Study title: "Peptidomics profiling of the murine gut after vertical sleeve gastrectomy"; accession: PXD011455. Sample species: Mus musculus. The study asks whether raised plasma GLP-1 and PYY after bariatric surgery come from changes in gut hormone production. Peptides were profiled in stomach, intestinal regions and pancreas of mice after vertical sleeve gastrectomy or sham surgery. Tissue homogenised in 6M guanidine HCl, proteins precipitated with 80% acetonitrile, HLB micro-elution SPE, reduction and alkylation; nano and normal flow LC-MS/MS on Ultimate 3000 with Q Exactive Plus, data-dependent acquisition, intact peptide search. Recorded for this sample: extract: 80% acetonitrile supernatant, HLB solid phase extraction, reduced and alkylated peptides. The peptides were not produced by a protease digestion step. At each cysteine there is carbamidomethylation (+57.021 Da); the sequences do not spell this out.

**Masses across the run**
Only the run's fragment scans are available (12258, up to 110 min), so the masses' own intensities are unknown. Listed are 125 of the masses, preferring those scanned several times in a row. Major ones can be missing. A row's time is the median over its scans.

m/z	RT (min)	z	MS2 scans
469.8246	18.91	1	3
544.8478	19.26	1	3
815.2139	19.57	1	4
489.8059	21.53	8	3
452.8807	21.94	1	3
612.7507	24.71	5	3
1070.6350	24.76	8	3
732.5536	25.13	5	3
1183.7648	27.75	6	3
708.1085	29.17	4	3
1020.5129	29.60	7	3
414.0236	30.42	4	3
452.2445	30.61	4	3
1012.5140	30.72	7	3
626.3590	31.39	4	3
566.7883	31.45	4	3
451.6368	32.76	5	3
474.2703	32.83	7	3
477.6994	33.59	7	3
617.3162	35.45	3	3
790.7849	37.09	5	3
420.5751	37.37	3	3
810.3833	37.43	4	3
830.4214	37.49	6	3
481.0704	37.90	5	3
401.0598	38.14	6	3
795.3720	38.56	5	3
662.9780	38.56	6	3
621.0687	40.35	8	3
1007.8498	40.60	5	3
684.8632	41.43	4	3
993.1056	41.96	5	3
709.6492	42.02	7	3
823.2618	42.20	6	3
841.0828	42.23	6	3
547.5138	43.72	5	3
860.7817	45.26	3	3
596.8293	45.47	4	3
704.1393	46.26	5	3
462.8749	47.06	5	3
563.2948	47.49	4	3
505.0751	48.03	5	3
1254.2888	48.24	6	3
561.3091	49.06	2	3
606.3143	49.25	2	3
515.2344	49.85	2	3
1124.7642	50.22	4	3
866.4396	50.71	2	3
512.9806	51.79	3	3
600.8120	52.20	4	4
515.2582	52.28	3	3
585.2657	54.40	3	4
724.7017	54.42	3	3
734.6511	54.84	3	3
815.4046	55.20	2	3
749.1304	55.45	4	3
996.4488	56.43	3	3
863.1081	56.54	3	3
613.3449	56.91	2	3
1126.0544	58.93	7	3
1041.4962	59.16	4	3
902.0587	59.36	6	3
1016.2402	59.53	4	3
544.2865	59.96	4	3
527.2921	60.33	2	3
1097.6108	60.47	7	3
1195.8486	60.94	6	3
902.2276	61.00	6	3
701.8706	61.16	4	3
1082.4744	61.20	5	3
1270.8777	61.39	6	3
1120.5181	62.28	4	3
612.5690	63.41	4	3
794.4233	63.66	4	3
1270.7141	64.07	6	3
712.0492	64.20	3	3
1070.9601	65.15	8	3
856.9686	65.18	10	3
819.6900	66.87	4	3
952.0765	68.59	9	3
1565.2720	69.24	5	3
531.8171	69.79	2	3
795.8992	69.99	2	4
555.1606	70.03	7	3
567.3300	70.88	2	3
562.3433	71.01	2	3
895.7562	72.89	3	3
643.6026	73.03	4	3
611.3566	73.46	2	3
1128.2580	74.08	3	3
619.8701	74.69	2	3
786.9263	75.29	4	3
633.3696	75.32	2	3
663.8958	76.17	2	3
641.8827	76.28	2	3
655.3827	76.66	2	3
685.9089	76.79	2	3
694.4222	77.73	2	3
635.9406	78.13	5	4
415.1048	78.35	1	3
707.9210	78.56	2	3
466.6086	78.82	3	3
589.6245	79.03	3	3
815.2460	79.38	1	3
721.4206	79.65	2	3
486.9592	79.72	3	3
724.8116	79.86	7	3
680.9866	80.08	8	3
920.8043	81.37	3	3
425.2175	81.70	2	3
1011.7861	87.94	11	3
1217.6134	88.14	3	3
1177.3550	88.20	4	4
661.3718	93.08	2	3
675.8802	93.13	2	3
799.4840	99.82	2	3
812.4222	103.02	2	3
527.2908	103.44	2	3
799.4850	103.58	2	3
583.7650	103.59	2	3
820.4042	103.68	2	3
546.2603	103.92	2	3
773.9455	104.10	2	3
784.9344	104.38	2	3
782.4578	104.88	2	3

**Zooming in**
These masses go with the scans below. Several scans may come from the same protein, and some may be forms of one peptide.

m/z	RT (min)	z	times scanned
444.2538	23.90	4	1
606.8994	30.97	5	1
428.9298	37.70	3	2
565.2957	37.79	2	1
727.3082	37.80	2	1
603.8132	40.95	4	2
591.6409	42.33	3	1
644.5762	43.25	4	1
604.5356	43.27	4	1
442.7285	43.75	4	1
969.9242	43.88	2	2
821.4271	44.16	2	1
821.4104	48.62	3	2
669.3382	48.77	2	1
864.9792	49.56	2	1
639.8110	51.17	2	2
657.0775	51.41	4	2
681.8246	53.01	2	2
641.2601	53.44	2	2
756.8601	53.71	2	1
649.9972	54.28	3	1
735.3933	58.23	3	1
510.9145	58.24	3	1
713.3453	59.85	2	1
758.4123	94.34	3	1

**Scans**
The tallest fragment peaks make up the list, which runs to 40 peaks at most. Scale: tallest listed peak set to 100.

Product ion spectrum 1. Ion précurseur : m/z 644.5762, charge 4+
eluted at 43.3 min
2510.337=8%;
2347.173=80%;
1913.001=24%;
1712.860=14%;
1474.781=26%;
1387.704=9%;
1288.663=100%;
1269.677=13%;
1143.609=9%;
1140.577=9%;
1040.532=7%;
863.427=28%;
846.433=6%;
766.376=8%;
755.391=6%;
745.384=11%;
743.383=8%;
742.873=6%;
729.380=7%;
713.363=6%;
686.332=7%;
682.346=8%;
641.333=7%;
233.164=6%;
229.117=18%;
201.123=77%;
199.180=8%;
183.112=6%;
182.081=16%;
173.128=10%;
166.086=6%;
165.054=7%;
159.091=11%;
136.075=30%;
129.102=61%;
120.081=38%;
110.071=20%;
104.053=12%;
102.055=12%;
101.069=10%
Top hit: DLDTMVKEQKGKGPGGAPPKDLMY
Estimated confidence: 60%
Lower-ranked matches: something unlisted, probability 40%
Annotation:
2347.173  y22
201.123  a2
136.075  immonium Y
863.427  y7
229.117  b2
182.081  y1
1712.860  b17
102.055  immonium E
104.053  immonium M
1387.704  y14
766.376  y6
755.391  b14-H2O++

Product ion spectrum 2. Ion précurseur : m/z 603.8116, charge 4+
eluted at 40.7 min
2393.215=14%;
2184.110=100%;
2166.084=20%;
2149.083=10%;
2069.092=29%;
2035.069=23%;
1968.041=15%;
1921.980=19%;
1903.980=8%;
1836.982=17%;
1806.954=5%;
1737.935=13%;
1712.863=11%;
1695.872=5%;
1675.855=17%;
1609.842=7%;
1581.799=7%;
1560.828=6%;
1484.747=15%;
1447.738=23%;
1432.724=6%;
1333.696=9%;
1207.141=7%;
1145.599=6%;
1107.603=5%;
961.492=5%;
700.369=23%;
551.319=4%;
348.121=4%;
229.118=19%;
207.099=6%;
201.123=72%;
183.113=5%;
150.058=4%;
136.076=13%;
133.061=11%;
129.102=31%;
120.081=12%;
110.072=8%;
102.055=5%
Top hit: DLDTMVKEQKGKGPGGAPPKDLM
Estimated confidence: 90%
Annotation:
2184.110  y21
201.123  a2
2069.092  y20
2035.069  b20
700.369  y6
2166.084  y21-H2O
229.118  b2
1836.982  y18
1968.041  y19
1737.935  y17
1712.863  b17
1609.842  y16
102.055  immonium E
150.058  y1
348.121  internal-DTM
551.319  internal-PPKDL

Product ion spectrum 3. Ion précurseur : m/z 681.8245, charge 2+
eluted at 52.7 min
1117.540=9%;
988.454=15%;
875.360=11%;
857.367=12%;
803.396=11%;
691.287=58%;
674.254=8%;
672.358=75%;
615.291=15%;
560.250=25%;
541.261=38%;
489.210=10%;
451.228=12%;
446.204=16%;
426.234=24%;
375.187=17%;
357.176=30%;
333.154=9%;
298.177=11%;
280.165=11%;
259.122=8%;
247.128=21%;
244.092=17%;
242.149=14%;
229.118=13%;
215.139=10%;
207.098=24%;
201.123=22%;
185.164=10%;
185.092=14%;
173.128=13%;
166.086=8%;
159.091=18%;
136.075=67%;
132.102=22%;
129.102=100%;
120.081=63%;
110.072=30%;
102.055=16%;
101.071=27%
Top hit: MNKDAMPSLQDL
Estimated confidence: 99%
Annotation:
672.358  y6
691.287  b6
541.261  internal-PSLQD
357.176  y3-H2O
101.071  immonium Q
560.250  b5
426.234  internal-PSLQ
132.102  y1
247.128  y2
375.187  y3
446.204  internal-KDAM
988.454  b9
229.118  y2-H2O
857.367  b8-H2O
280.165  internal-PSL-H2O
875.360  b8
803.396  y7
298.177  internal-PSL
489.210  b4
1117.540  y10
674.254  b6-NH3

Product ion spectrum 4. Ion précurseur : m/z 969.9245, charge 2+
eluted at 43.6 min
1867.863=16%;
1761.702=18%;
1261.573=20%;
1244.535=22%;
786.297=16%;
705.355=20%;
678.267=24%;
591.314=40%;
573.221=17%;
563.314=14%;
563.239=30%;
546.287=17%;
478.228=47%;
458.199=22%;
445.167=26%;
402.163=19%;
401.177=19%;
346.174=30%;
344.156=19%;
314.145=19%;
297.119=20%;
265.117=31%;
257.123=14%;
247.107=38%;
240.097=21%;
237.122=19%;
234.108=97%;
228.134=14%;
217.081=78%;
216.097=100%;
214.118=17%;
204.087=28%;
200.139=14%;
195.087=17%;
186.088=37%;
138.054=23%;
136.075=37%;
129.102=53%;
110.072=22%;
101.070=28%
Top hit: YTVNINGNDGNVDGSGQQS
Estimated confidence: 90%
Annotation:
216.097  y2-H2O
234.108  y2
217.081  y2-NH3
478.228  b4
591.314  b5
247.107  b2-H2O
136.075  immonium Y
186.088  internal-GQ
265.117  b2
563.239  y6
346.174  b3-H2O
101.070  immonium Q
678.267  y7
705.355  b6
1261.573  b12
402.163  y4-NH3
314.145  internal-GQQ
237.122  a2
344.156  y3-H2O
401.177  y4-H2O
214.118  internal-VN
200.139  internal-NI-CO
228.134  internal-NI
563.314  a5
257.123  internal-QQ

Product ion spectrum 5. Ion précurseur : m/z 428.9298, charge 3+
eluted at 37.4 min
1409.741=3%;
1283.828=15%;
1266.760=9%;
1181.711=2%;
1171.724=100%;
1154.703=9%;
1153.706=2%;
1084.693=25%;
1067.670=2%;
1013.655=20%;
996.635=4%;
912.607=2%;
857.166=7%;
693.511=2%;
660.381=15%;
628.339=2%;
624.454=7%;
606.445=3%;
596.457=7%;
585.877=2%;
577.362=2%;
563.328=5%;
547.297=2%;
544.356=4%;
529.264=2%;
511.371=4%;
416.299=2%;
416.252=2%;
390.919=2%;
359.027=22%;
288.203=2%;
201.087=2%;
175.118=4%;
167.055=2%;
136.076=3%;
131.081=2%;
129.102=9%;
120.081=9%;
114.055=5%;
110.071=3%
Top hit: (+42.01)-ASATRVIQKLR
Estimated confidence: 99%
Annotation:
1171.724  y10
1084.693  y9
1013.655  y8
1154.703  y10-NH3
114.055  b1
544.356  y4
996.635  y8-NH3
175.118  y1
1067.670  y9-NH3
577.362  y10-H2O++
1153.706  y10-H2O
416.299  y3
912.607  y7
201.087  b2
288.203  y2
628.339  b6

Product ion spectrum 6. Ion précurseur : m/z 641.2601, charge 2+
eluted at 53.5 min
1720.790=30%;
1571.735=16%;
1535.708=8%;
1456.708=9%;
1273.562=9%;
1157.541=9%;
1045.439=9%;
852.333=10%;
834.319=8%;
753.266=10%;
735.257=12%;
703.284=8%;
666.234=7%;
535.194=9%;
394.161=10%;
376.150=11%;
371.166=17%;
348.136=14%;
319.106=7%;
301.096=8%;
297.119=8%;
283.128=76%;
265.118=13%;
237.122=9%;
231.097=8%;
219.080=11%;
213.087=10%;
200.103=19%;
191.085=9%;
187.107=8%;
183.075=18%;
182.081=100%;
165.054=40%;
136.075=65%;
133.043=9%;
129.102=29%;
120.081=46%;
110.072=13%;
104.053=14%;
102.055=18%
Top hit: MSFCGTSVETY
Estimated confidence: 90%
Annotation:
182.081  y1
283.128  y2
136.075  immonium Y
120.081  immonium F
102.055  immonium E
104.053  immonium M
348.136  b3-H2O
265.118  y2-H2O
219.080  b2
753.266  b7-H2O
213.087  internal-ET-H2O
394.161  y3-H2O
852.333  b8-H2O
1045.439  y9-H2O
133.043  immonium C(cam)
191.085  a2
231.097  internal-ET
187.107  internal-SV
301.096  internal-CGT-H2O
319.106  internal-CGT
666.234  b6-H2O

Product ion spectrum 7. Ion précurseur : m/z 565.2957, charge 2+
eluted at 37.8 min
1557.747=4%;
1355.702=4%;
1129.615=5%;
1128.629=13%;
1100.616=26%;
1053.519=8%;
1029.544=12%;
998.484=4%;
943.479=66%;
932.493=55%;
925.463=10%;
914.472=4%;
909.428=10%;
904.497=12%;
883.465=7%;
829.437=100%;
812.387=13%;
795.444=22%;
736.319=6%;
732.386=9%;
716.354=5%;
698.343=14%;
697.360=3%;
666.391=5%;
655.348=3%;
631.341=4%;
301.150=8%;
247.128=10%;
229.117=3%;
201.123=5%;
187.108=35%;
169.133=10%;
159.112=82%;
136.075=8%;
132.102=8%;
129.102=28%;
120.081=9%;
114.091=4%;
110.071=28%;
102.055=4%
Top hit: SVNPTRVEDL
Estimated confidence: 99%
Annotation:
829.437  y7
159.112  a2
943.479  y8
187.108  b2
698.343  internal-PTRVED
247.128  y2
925.463  y8-H2O
732.386  y6
132.102  y1
301.150  b3
883.465  b8
102.055  immonium E
114.091  y1-H2O
631.341  y5
998.484  b9
229.117  y2-H2O
655.348  b6

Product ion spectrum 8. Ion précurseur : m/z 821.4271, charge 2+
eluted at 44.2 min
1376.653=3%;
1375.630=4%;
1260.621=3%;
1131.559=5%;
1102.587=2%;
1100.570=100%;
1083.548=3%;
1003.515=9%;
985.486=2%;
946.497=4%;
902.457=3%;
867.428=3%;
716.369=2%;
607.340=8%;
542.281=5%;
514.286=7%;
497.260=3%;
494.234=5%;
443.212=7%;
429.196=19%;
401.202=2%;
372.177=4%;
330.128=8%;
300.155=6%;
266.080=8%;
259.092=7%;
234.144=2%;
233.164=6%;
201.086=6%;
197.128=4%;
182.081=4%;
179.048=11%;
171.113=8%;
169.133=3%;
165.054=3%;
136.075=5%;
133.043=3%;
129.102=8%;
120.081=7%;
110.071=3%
Top hit: VAEEIPGPNQPLYSK
Estimated confidence: 99%
Annotation:
1100.570  y10
429.196  b4
1003.515  y9
330.128  internal-AEE
607.340  y5
171.113  b2
129.102  y1-H2O
259.092  internal-EE
514.286  a5
443.212  internal-AEEI
300.155  b3
201.086  internal-AE
136.075  immonium Y
542.281  b5
494.234  internal-PGPNQ
372.177  internal-EEI
946.497  y8
1083.548  y10-NH3
401.202  a4
234.144  y2

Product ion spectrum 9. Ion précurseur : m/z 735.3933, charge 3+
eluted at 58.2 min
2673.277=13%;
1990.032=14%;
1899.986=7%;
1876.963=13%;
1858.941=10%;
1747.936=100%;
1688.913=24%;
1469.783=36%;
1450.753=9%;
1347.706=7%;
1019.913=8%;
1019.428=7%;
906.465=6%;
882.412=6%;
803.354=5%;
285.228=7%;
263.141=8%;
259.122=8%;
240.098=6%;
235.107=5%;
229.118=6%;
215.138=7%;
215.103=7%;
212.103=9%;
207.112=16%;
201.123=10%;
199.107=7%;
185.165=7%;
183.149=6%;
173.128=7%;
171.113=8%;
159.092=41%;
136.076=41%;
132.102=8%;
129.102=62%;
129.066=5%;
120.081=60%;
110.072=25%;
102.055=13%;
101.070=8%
Top hit: VDLEPTVIDEVRTGTYRQL
Estimated confidence: 90%
Annotation:
1747.936  y15
136.076  immonium Y
1990.032  y17
1876.963  y16
102.055  immonium E
1858.941  y16-H2O
1450.753  y12
132.102  y1
101.070  immonium Q
215.103  b2

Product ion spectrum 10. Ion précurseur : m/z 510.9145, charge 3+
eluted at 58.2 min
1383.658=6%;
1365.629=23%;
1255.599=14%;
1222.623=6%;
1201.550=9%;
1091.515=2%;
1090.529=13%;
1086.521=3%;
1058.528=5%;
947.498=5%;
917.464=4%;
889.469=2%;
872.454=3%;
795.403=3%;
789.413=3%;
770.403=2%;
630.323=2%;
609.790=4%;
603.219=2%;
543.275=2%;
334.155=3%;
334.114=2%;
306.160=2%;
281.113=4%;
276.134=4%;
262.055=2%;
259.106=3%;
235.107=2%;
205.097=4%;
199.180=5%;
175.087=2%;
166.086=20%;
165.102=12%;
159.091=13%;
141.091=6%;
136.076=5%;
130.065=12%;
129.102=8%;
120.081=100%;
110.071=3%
Top hit: FQGNRKWFWDF
Estimated confidence: 95%
Annotation:
120.081  immonium F
166.086  y1
1255.599  y9
159.091  immonium W
1383.658  y10
281.113  y2
276.134  b2
259.106  b2-NH3
334.155  internal-WF
306.160  internal-WF-CO

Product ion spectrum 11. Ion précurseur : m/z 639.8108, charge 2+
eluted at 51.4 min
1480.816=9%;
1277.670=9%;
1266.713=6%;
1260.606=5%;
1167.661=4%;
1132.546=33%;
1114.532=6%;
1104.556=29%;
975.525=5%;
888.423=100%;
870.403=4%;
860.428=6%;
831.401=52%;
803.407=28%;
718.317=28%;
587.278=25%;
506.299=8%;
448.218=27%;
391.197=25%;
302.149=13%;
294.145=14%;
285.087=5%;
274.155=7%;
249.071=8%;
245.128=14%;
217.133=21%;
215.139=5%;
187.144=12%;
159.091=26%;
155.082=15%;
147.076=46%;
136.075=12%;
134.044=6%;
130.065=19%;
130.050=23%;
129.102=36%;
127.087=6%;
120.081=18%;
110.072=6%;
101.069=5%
Top hit: RVSEDMLGPFQ
Estimated confidence: 99%
Annotation:
888.423  b8
831.401  b7
147.076  y1
1132.546  b10
1104.556  a10
803.407  a7
718.317  b6
448.218  y4
587.278  b5
391.197  y3
130.050  y1-NH3
217.133  internal-PF-CO
120.081  immonium F
155.082  internal-GP
294.145  y2
245.128  internal-PF
302.149  internal-GPF
860.428  a8
1114.532  b10-H2O
127.087  internal-GP-CO
101.069  immonium Q

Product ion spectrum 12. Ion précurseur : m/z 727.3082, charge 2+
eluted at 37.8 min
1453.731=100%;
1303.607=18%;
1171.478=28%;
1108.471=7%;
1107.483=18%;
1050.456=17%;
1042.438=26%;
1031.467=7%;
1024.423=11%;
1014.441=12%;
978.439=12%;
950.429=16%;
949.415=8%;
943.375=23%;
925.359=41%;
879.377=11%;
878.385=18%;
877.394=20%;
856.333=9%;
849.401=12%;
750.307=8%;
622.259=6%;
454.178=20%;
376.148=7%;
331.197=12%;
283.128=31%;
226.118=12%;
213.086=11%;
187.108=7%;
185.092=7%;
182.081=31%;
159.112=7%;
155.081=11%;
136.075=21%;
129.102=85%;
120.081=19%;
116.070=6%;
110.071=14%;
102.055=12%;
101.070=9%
Top hit: RM(+15.99)SFCGTSVETY
Estimated confidence: 90%
Annotation:
925.359  b8-H2O
182.081  y1
283.128  y2
1171.478  b10
1042.438  b9
943.375  b8
136.075  immonium Y
120.081  immonium F
1107.483  b10-CH4SO
1014.441  a9
102.055  immonium E
978.439  b9-CH4SO
879.377  b8-CH4SO
1024.423  b9-H2O
856.333  b7

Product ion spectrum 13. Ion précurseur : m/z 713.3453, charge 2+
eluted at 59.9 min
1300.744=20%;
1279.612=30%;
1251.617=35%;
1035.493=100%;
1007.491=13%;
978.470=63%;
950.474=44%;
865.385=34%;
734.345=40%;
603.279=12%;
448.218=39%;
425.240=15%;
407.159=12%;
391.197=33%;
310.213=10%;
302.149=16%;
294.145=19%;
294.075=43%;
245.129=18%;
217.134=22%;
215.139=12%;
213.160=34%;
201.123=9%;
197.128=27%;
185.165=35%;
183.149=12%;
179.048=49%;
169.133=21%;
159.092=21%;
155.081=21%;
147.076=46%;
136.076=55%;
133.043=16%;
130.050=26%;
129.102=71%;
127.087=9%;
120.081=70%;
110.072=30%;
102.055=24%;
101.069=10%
Relative to scan 11, this peptide measures about 147.07 Da heavier. The peaks in common include scan 11's y1, y2, y3 and y4. Shifted by that mass: that scan's b5 to 734.345 (b6 here), b6 to 865.385 (b7 here), b7 to 978.470 (b8 here), b8 to 1035.493 (b9 here), b10 to 1279.612 (b11 here).
Top hit: FRVSEDMLGPFQ
Estimated confidence: 99%
Annotation:
1035.493  b9
120.081  immonium F
978.470  b8
147.076  y1
950.474  a8
734.345  b6
448.218  y4
1251.617  a11
865.385  b7
391.197  y3
1279.612  b11
130.050  y1-NH3
102.055  immonium E
155.081  internal-GP
294.145  y2
245.129  internal-ML
302.149  internal-GPF
1007.491  a9
127.087  internal-GP-CO

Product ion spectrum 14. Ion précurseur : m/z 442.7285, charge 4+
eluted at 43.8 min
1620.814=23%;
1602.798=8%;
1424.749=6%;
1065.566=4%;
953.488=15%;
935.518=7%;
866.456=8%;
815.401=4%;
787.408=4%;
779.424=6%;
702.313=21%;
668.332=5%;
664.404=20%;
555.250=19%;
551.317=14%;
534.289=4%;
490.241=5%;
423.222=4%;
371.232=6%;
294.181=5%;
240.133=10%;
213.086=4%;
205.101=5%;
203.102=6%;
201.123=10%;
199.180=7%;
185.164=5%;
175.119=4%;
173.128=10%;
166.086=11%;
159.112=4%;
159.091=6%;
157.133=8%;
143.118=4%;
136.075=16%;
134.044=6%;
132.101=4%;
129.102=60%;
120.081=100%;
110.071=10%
Top hit: FGREPDLSSDIKEKF
Estimated confidence: 99%
Annotation:
120.081  immonium F
1620.814  y14
702.313  b6
664.404  y5
953.488  y8
551.317  y4
166.086  y1
173.128  internal-LS-CO
201.123  internal-LS
1602.798  b14
866.456  y7
779.424  y6
490.241  b4
294.181  y2
205.101  b2
787.408  a7
815.401  b7
423.222  y3
534.289  y4-NH3
213.086  internal-PD

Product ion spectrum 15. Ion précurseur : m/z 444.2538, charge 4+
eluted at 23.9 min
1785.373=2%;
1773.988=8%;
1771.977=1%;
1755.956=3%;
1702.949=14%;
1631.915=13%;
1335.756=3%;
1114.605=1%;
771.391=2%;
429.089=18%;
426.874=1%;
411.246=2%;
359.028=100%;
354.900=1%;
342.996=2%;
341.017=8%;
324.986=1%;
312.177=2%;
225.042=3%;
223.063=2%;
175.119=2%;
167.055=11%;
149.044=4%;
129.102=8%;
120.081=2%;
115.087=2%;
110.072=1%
Top hit: AATRLFSKKSCIVHR
Estimated confidence: 99%
Annotation:
1702.949  y14
1631.915  y13
1773.988  precursor
771.391  y6
115.087  a2
120.081  immonium F
175.119  y1
411.246  y3
312.177  y2
110.072  immonium H
1114.605  y9

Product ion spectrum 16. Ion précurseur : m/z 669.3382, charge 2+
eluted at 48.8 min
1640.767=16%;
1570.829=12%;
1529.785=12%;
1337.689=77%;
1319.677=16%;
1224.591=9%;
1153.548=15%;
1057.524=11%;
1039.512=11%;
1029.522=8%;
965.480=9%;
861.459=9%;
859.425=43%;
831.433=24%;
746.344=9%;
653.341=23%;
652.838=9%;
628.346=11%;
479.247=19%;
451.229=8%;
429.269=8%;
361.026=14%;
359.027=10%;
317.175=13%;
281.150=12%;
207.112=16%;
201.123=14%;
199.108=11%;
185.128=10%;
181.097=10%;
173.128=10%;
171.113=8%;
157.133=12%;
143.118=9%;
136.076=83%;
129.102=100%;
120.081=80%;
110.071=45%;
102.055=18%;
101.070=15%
Top hit: IAGMCRGIPTYV
Estimated confidence: 99%
Annotation:
136.076  immonium Y
859.425  b8
831.433  a8
479.247  y4
1153.548  y10
157.133  a2
281.150  y2
1039.512  b10-H2O
1057.524  b10
185.128  b2
965.480  y8
746.344  b7
1224.591  y11

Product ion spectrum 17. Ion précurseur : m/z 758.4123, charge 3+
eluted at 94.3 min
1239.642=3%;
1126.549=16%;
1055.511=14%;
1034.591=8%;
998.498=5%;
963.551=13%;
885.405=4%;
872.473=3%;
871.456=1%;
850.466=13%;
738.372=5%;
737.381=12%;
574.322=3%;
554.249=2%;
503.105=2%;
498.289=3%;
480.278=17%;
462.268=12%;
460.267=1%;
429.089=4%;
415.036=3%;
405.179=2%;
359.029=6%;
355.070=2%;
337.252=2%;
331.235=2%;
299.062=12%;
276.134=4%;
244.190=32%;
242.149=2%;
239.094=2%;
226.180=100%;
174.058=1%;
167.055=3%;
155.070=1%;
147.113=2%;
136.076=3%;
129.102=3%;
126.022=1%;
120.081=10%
Top hit: FQEYVAFLGALALIYNEALK
Estimated confidence: 99%
Annotation:
1126.549  b10
1055.511  b9
850.466  y7
963.551  y8
737.381  y6
120.081  immonium F
1034.591  y9
998.498  b8
885.405  b7
276.134  b2
129.102  y1-H2O
136.076  immonium Y
574.322  y5
1239.642  b11
147.113  y1
331.235  y3
242.149  internal-LGA
405.179  b3

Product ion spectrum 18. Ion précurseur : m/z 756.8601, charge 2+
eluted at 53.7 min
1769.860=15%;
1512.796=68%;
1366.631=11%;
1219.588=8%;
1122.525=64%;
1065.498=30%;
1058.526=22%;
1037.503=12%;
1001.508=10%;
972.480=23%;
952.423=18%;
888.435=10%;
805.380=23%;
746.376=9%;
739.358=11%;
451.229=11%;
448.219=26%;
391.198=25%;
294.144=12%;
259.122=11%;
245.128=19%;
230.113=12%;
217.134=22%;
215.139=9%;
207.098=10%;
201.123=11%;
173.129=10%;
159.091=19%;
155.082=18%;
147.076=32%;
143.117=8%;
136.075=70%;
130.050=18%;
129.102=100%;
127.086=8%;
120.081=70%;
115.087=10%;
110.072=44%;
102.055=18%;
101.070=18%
Against scan 13, the neutral mass is about 87.03 Da heavier. Shared peaks include that scan's y1, y2, y3 and y4. Moved by the same mass: that scan's b7 to 952.423 (b8 here), b8 to 1065.498 (b9 here), b9 to 1122.525 (b10 here), b11 to 1366.631 (b12 here).
Top hit: AFRVSEDM(+15.99)LGPFQ
Estimated confidence: 98%
Annotation:
120.081  immonium F
1122.525  b10
147.076  y1
1065.498  b9
448.219  y4
391.198  y3
805.380  b7
1058.526  b10-CH4SO
952.423  b8
130.050  y1-NH3
101.070  immonium Q
102.055  immonium E
1037.503  a9
294.144  y2
1366.631  b12
1001.508  b9-CH4SO
1219.588  b11

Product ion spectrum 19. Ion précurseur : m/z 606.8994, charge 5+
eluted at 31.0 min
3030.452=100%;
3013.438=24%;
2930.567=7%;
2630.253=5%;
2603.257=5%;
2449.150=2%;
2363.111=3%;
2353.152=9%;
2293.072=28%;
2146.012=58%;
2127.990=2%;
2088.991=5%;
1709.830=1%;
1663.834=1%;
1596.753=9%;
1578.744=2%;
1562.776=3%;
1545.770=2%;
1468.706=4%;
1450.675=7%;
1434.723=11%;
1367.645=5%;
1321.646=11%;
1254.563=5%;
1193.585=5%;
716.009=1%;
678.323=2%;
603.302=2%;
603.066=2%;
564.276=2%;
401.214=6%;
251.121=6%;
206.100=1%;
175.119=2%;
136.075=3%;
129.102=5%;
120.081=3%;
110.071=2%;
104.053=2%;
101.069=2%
Top hit: SGERLCHREEITQLQCRAKNYPER
Estimated confidence: 90%
Annotation:
3030.452  precursor
1321.646  y10
1434.723  y11
1596.753  b13
2353.152  b19
1450.675  b12-H2O
401.214  y3
1254.563  b10
1193.585  y9
2630.253  b21
1367.645  b11
1468.706  b12
136.075  immonium Y
1562.776  y12
110.071  immonium H
564.276  y4
175.119  y1
678.323  y5
1545.770  y12-NH3
1578.744  b13-H2O
603.302  precursor-H2O^5
1709.830  b14
1663.834  y13

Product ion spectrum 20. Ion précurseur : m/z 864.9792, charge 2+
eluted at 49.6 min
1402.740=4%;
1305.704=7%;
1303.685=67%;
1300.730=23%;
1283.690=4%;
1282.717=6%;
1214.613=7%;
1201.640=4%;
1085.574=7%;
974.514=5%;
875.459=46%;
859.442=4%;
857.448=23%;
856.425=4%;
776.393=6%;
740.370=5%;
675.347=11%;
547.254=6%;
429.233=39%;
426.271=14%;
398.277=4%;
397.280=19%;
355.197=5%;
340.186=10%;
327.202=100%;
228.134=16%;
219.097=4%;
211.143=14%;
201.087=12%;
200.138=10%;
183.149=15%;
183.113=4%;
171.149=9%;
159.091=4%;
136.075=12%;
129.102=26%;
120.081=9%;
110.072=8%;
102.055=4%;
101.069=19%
Top hit: VVQVPSAYQKTVPIEA
Estimated confidence: 90%
Annotation:
327.202  b3
1303.685  y12
429.233  y4
1300.730  b12
101.069  immonium Q
228.134  internal-VQ
183.149  internal-PI-CO
211.143  internal-PI
426.271  b4
201.087  y2-H2O
136.075  immonium Y
675.347  internal-PSAYQK
340.186  internal-PIE
200.138  internal-VQ-CO
171.149  a2
1282.717  b12-H2O
355.197  internal-VPSA
398.277  a4
219.097  y2
1402.740  y13
102.055  immonium E
1283.690  b12-NH3
1201.640  b11

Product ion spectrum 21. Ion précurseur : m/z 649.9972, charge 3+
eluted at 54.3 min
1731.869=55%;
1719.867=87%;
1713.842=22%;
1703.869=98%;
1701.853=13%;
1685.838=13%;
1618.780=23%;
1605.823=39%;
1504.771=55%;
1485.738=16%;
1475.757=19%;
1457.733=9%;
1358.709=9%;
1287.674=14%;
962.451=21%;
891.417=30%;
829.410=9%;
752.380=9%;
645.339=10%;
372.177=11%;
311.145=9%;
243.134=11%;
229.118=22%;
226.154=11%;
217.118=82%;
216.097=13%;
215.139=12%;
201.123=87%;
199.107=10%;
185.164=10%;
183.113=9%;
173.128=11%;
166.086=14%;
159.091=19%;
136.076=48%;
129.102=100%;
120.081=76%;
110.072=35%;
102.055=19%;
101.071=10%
Top hit: DLNTFGPKIAGMCRGIPT
Estimated confidence: 90%
Annotation:
1703.869  a16
1719.867  y16
201.123  a2
217.118  y2
120.081  immonium F
1731.869  b16
1504.771  y14
1605.823  y15
891.417  y8
1618.780  b15
229.118  b2
1713.842  b16-H2O
962.451  y9
102.055  y1-H2O
216.097  internal-NT
1701.853  y16-H2O
226.154  internal-PK
199.107  y2-H2O

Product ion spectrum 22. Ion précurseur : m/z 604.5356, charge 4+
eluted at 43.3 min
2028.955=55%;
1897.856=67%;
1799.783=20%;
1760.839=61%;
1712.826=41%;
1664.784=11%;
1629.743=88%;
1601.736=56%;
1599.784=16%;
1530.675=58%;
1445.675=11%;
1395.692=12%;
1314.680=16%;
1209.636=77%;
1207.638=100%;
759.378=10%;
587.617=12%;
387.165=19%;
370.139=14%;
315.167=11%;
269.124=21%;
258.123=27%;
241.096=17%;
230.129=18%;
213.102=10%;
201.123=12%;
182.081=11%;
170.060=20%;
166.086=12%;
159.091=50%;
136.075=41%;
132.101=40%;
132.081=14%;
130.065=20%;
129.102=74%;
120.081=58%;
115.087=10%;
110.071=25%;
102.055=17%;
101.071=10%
Top hit: WAEPGNPCVTHKCEKFQDVL
Estimated confidence: 60%
Lower-ranked matches: something unlisted, probability 40%
Annotation:
1760.839  y14
120.081  immonium F
2028.955  y17
159.091  immonium W
132.101  y1
258.123  b2
110.071  immonium H
269.124  internal-PGN
387.165  b3
230.129  a2
102.055  immonium E
587.617  y14+++
101.071  immonium Q

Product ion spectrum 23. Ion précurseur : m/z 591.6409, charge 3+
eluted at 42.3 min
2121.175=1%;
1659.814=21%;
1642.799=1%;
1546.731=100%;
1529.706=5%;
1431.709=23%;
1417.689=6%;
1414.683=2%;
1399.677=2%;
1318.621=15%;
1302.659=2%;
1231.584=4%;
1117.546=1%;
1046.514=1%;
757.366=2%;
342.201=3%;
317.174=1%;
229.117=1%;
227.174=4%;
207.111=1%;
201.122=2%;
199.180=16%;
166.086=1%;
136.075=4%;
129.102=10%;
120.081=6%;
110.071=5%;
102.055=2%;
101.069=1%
Top hit: IIDLSNANRCLQARE
Estimated confidence: 99%
Annotation:
1546.731  y13
1431.709  y12
1659.814  y14
199.180  a2
1318.621  y11
1529.706  y13-NH3
227.174  b2
1231.584  y10
342.201  b3
201.122  internal-LS
102.055  immonium E
1414.683  y12-NH3
1642.799  y14-NH3
229.117  internal-ID
1117.546  y9
101.069  immonium Q
1046.514  y8

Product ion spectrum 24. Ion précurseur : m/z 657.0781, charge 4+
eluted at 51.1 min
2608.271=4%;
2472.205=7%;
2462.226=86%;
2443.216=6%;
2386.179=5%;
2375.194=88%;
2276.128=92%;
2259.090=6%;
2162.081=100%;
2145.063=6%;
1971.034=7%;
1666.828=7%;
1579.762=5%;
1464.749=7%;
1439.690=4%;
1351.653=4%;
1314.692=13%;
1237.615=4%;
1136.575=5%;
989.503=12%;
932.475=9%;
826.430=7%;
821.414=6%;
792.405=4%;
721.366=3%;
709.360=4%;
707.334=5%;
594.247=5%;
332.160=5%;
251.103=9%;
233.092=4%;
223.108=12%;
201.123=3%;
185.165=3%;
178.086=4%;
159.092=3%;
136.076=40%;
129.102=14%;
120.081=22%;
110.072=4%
Top hit: YSVNPTRVEDLNTFGPKIAGMCR
Estimated confidence: 99%
Annotation:
2162.081  y19
2276.128  y20
2375.194  y21
2462.226  y22
136.076  immonium Y
120.081  immonium F
223.108  a2
989.503  y9
251.103  b2
932.475  y8
1464.749  y13
2145.063  y19-NH3
2259.090  y20-NH3
821.414  y22+++
1579.762  y14
1136.575  y10
332.160  b3-H2O
707.334  y6
594.247  y5
1237.615  y11
233.092  b2-H2O
1351.653  y12
792.405  y21+++
721.366  y19+++

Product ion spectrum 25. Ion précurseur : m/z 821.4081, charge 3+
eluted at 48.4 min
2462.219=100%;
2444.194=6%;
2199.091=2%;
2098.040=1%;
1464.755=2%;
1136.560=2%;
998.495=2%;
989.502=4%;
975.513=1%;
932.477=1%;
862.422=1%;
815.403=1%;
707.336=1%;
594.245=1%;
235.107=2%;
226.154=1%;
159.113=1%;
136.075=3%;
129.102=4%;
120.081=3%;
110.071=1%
Against scan 24, the neutral mass is about 163.08 Da lighter. Shared peaks include scan 24's y5, y6, y8, y9, y10 and y13.
Top hit: SVNPTRVEDLNTFGPKIAGMCR
Estimated confidence: 90%
Annotation:
2462.219  precursor
989.502  y9
120.081  immonium F
1464.755  y13
998.495  b9
1136.560  y10
932.477  y8
594.245  y5
159.113  a2
707.336  y6
815.403  precursor-H2O+++

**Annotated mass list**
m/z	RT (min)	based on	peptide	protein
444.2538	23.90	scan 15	AATRLFSKKSCIVHR	Gkn1
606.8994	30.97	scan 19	SGERLCHREEITQLQCRAKNYPER	Muc5ac
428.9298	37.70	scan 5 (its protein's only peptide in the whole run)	(+42.01)-ASATRVIQKLR	Ndufa7 (rests on one peptide)
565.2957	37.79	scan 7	SVNPTRVEDL	Gkn1
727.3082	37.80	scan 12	RM(+15.99)SFCGTSVETY	Gkn1
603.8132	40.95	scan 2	DLDTMVKEQKGKGPGGAPPKDLM	Gkn1
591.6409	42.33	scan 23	IIDLSNANRCLQARE	Mup5 (or a close relative)
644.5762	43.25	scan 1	DLDTMVKEQKGKGPGGAPPKDLMY (uncertain)	Gkn1, if the peptide is right
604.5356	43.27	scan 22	WAEPGNPCVTHKCEKFQDVL (uncertain)	Muc5ac, if the peptide is right
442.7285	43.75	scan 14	FGREPDLSSDIKEKF	Mup5
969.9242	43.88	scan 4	YTVNINGNDGNVDGSGQQS	Gkn1
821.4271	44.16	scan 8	VAEEIPGPNQPLYSK	Gkn1
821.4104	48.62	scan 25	SVNPTRVEDLNTFGPKIAGMCR	Gkn1
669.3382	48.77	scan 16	IAGMCRGIPTYV	Gkn1
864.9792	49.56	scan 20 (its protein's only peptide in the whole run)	VVQVPSAYQKTVPIEA	Cttn (rests on one peptide)
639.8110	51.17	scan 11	RVSEDMLGPFQ	Muc5ac
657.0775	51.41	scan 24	YSVNPTRVEDLNTFGPKIAGMCR	Gkn1
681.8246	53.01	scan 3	MNKDAMPSLQDL	Gkn1
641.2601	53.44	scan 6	MSFCGTSVETY	Gkn1
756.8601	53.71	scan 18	AFRVSEDM(+15.99)LGPFQ	Muc5ac
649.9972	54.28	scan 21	DLNTFGPKIAGMCRGIPT	Gkn1
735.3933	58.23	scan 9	VDLEPTVIDEVRTGTYRQL	Tuba1a (or a close relative)
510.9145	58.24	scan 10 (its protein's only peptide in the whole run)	FQGNRKWFWDF	Hpx (rests on one peptide)
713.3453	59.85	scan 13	FRVSEDMLGPFQ	Muc5ac
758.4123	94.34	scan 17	FQEYVAFLGALALIYNEALK	S100a6

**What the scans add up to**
- Scans 2, 3, 4, 6, 7, 8, 12, 15, 16, 21, 24 and 25: 12 peptides of Gastrokine-1 (Gkn1, Q9CR36). These scans cover residues 21-39, 71-161 and 173-184 of its 184 residues. Scan 1 may belong here too.
- Scans 11, 13, 18 and 19: 4 peptides of Mucin-2 (Muc5ac, E9QAQ8). These scans cover residues 1794-1817 and 3443-3455 of its 3455 residues. Scan 22 may belong here too.
- Scans 14 and 23: 2 peptides of Major urinary protein 5 (Mup5, P11591). These scans cover residues 138-152 and 166-180 of its 180 residues. 1 of the peptides could also come from a close relative.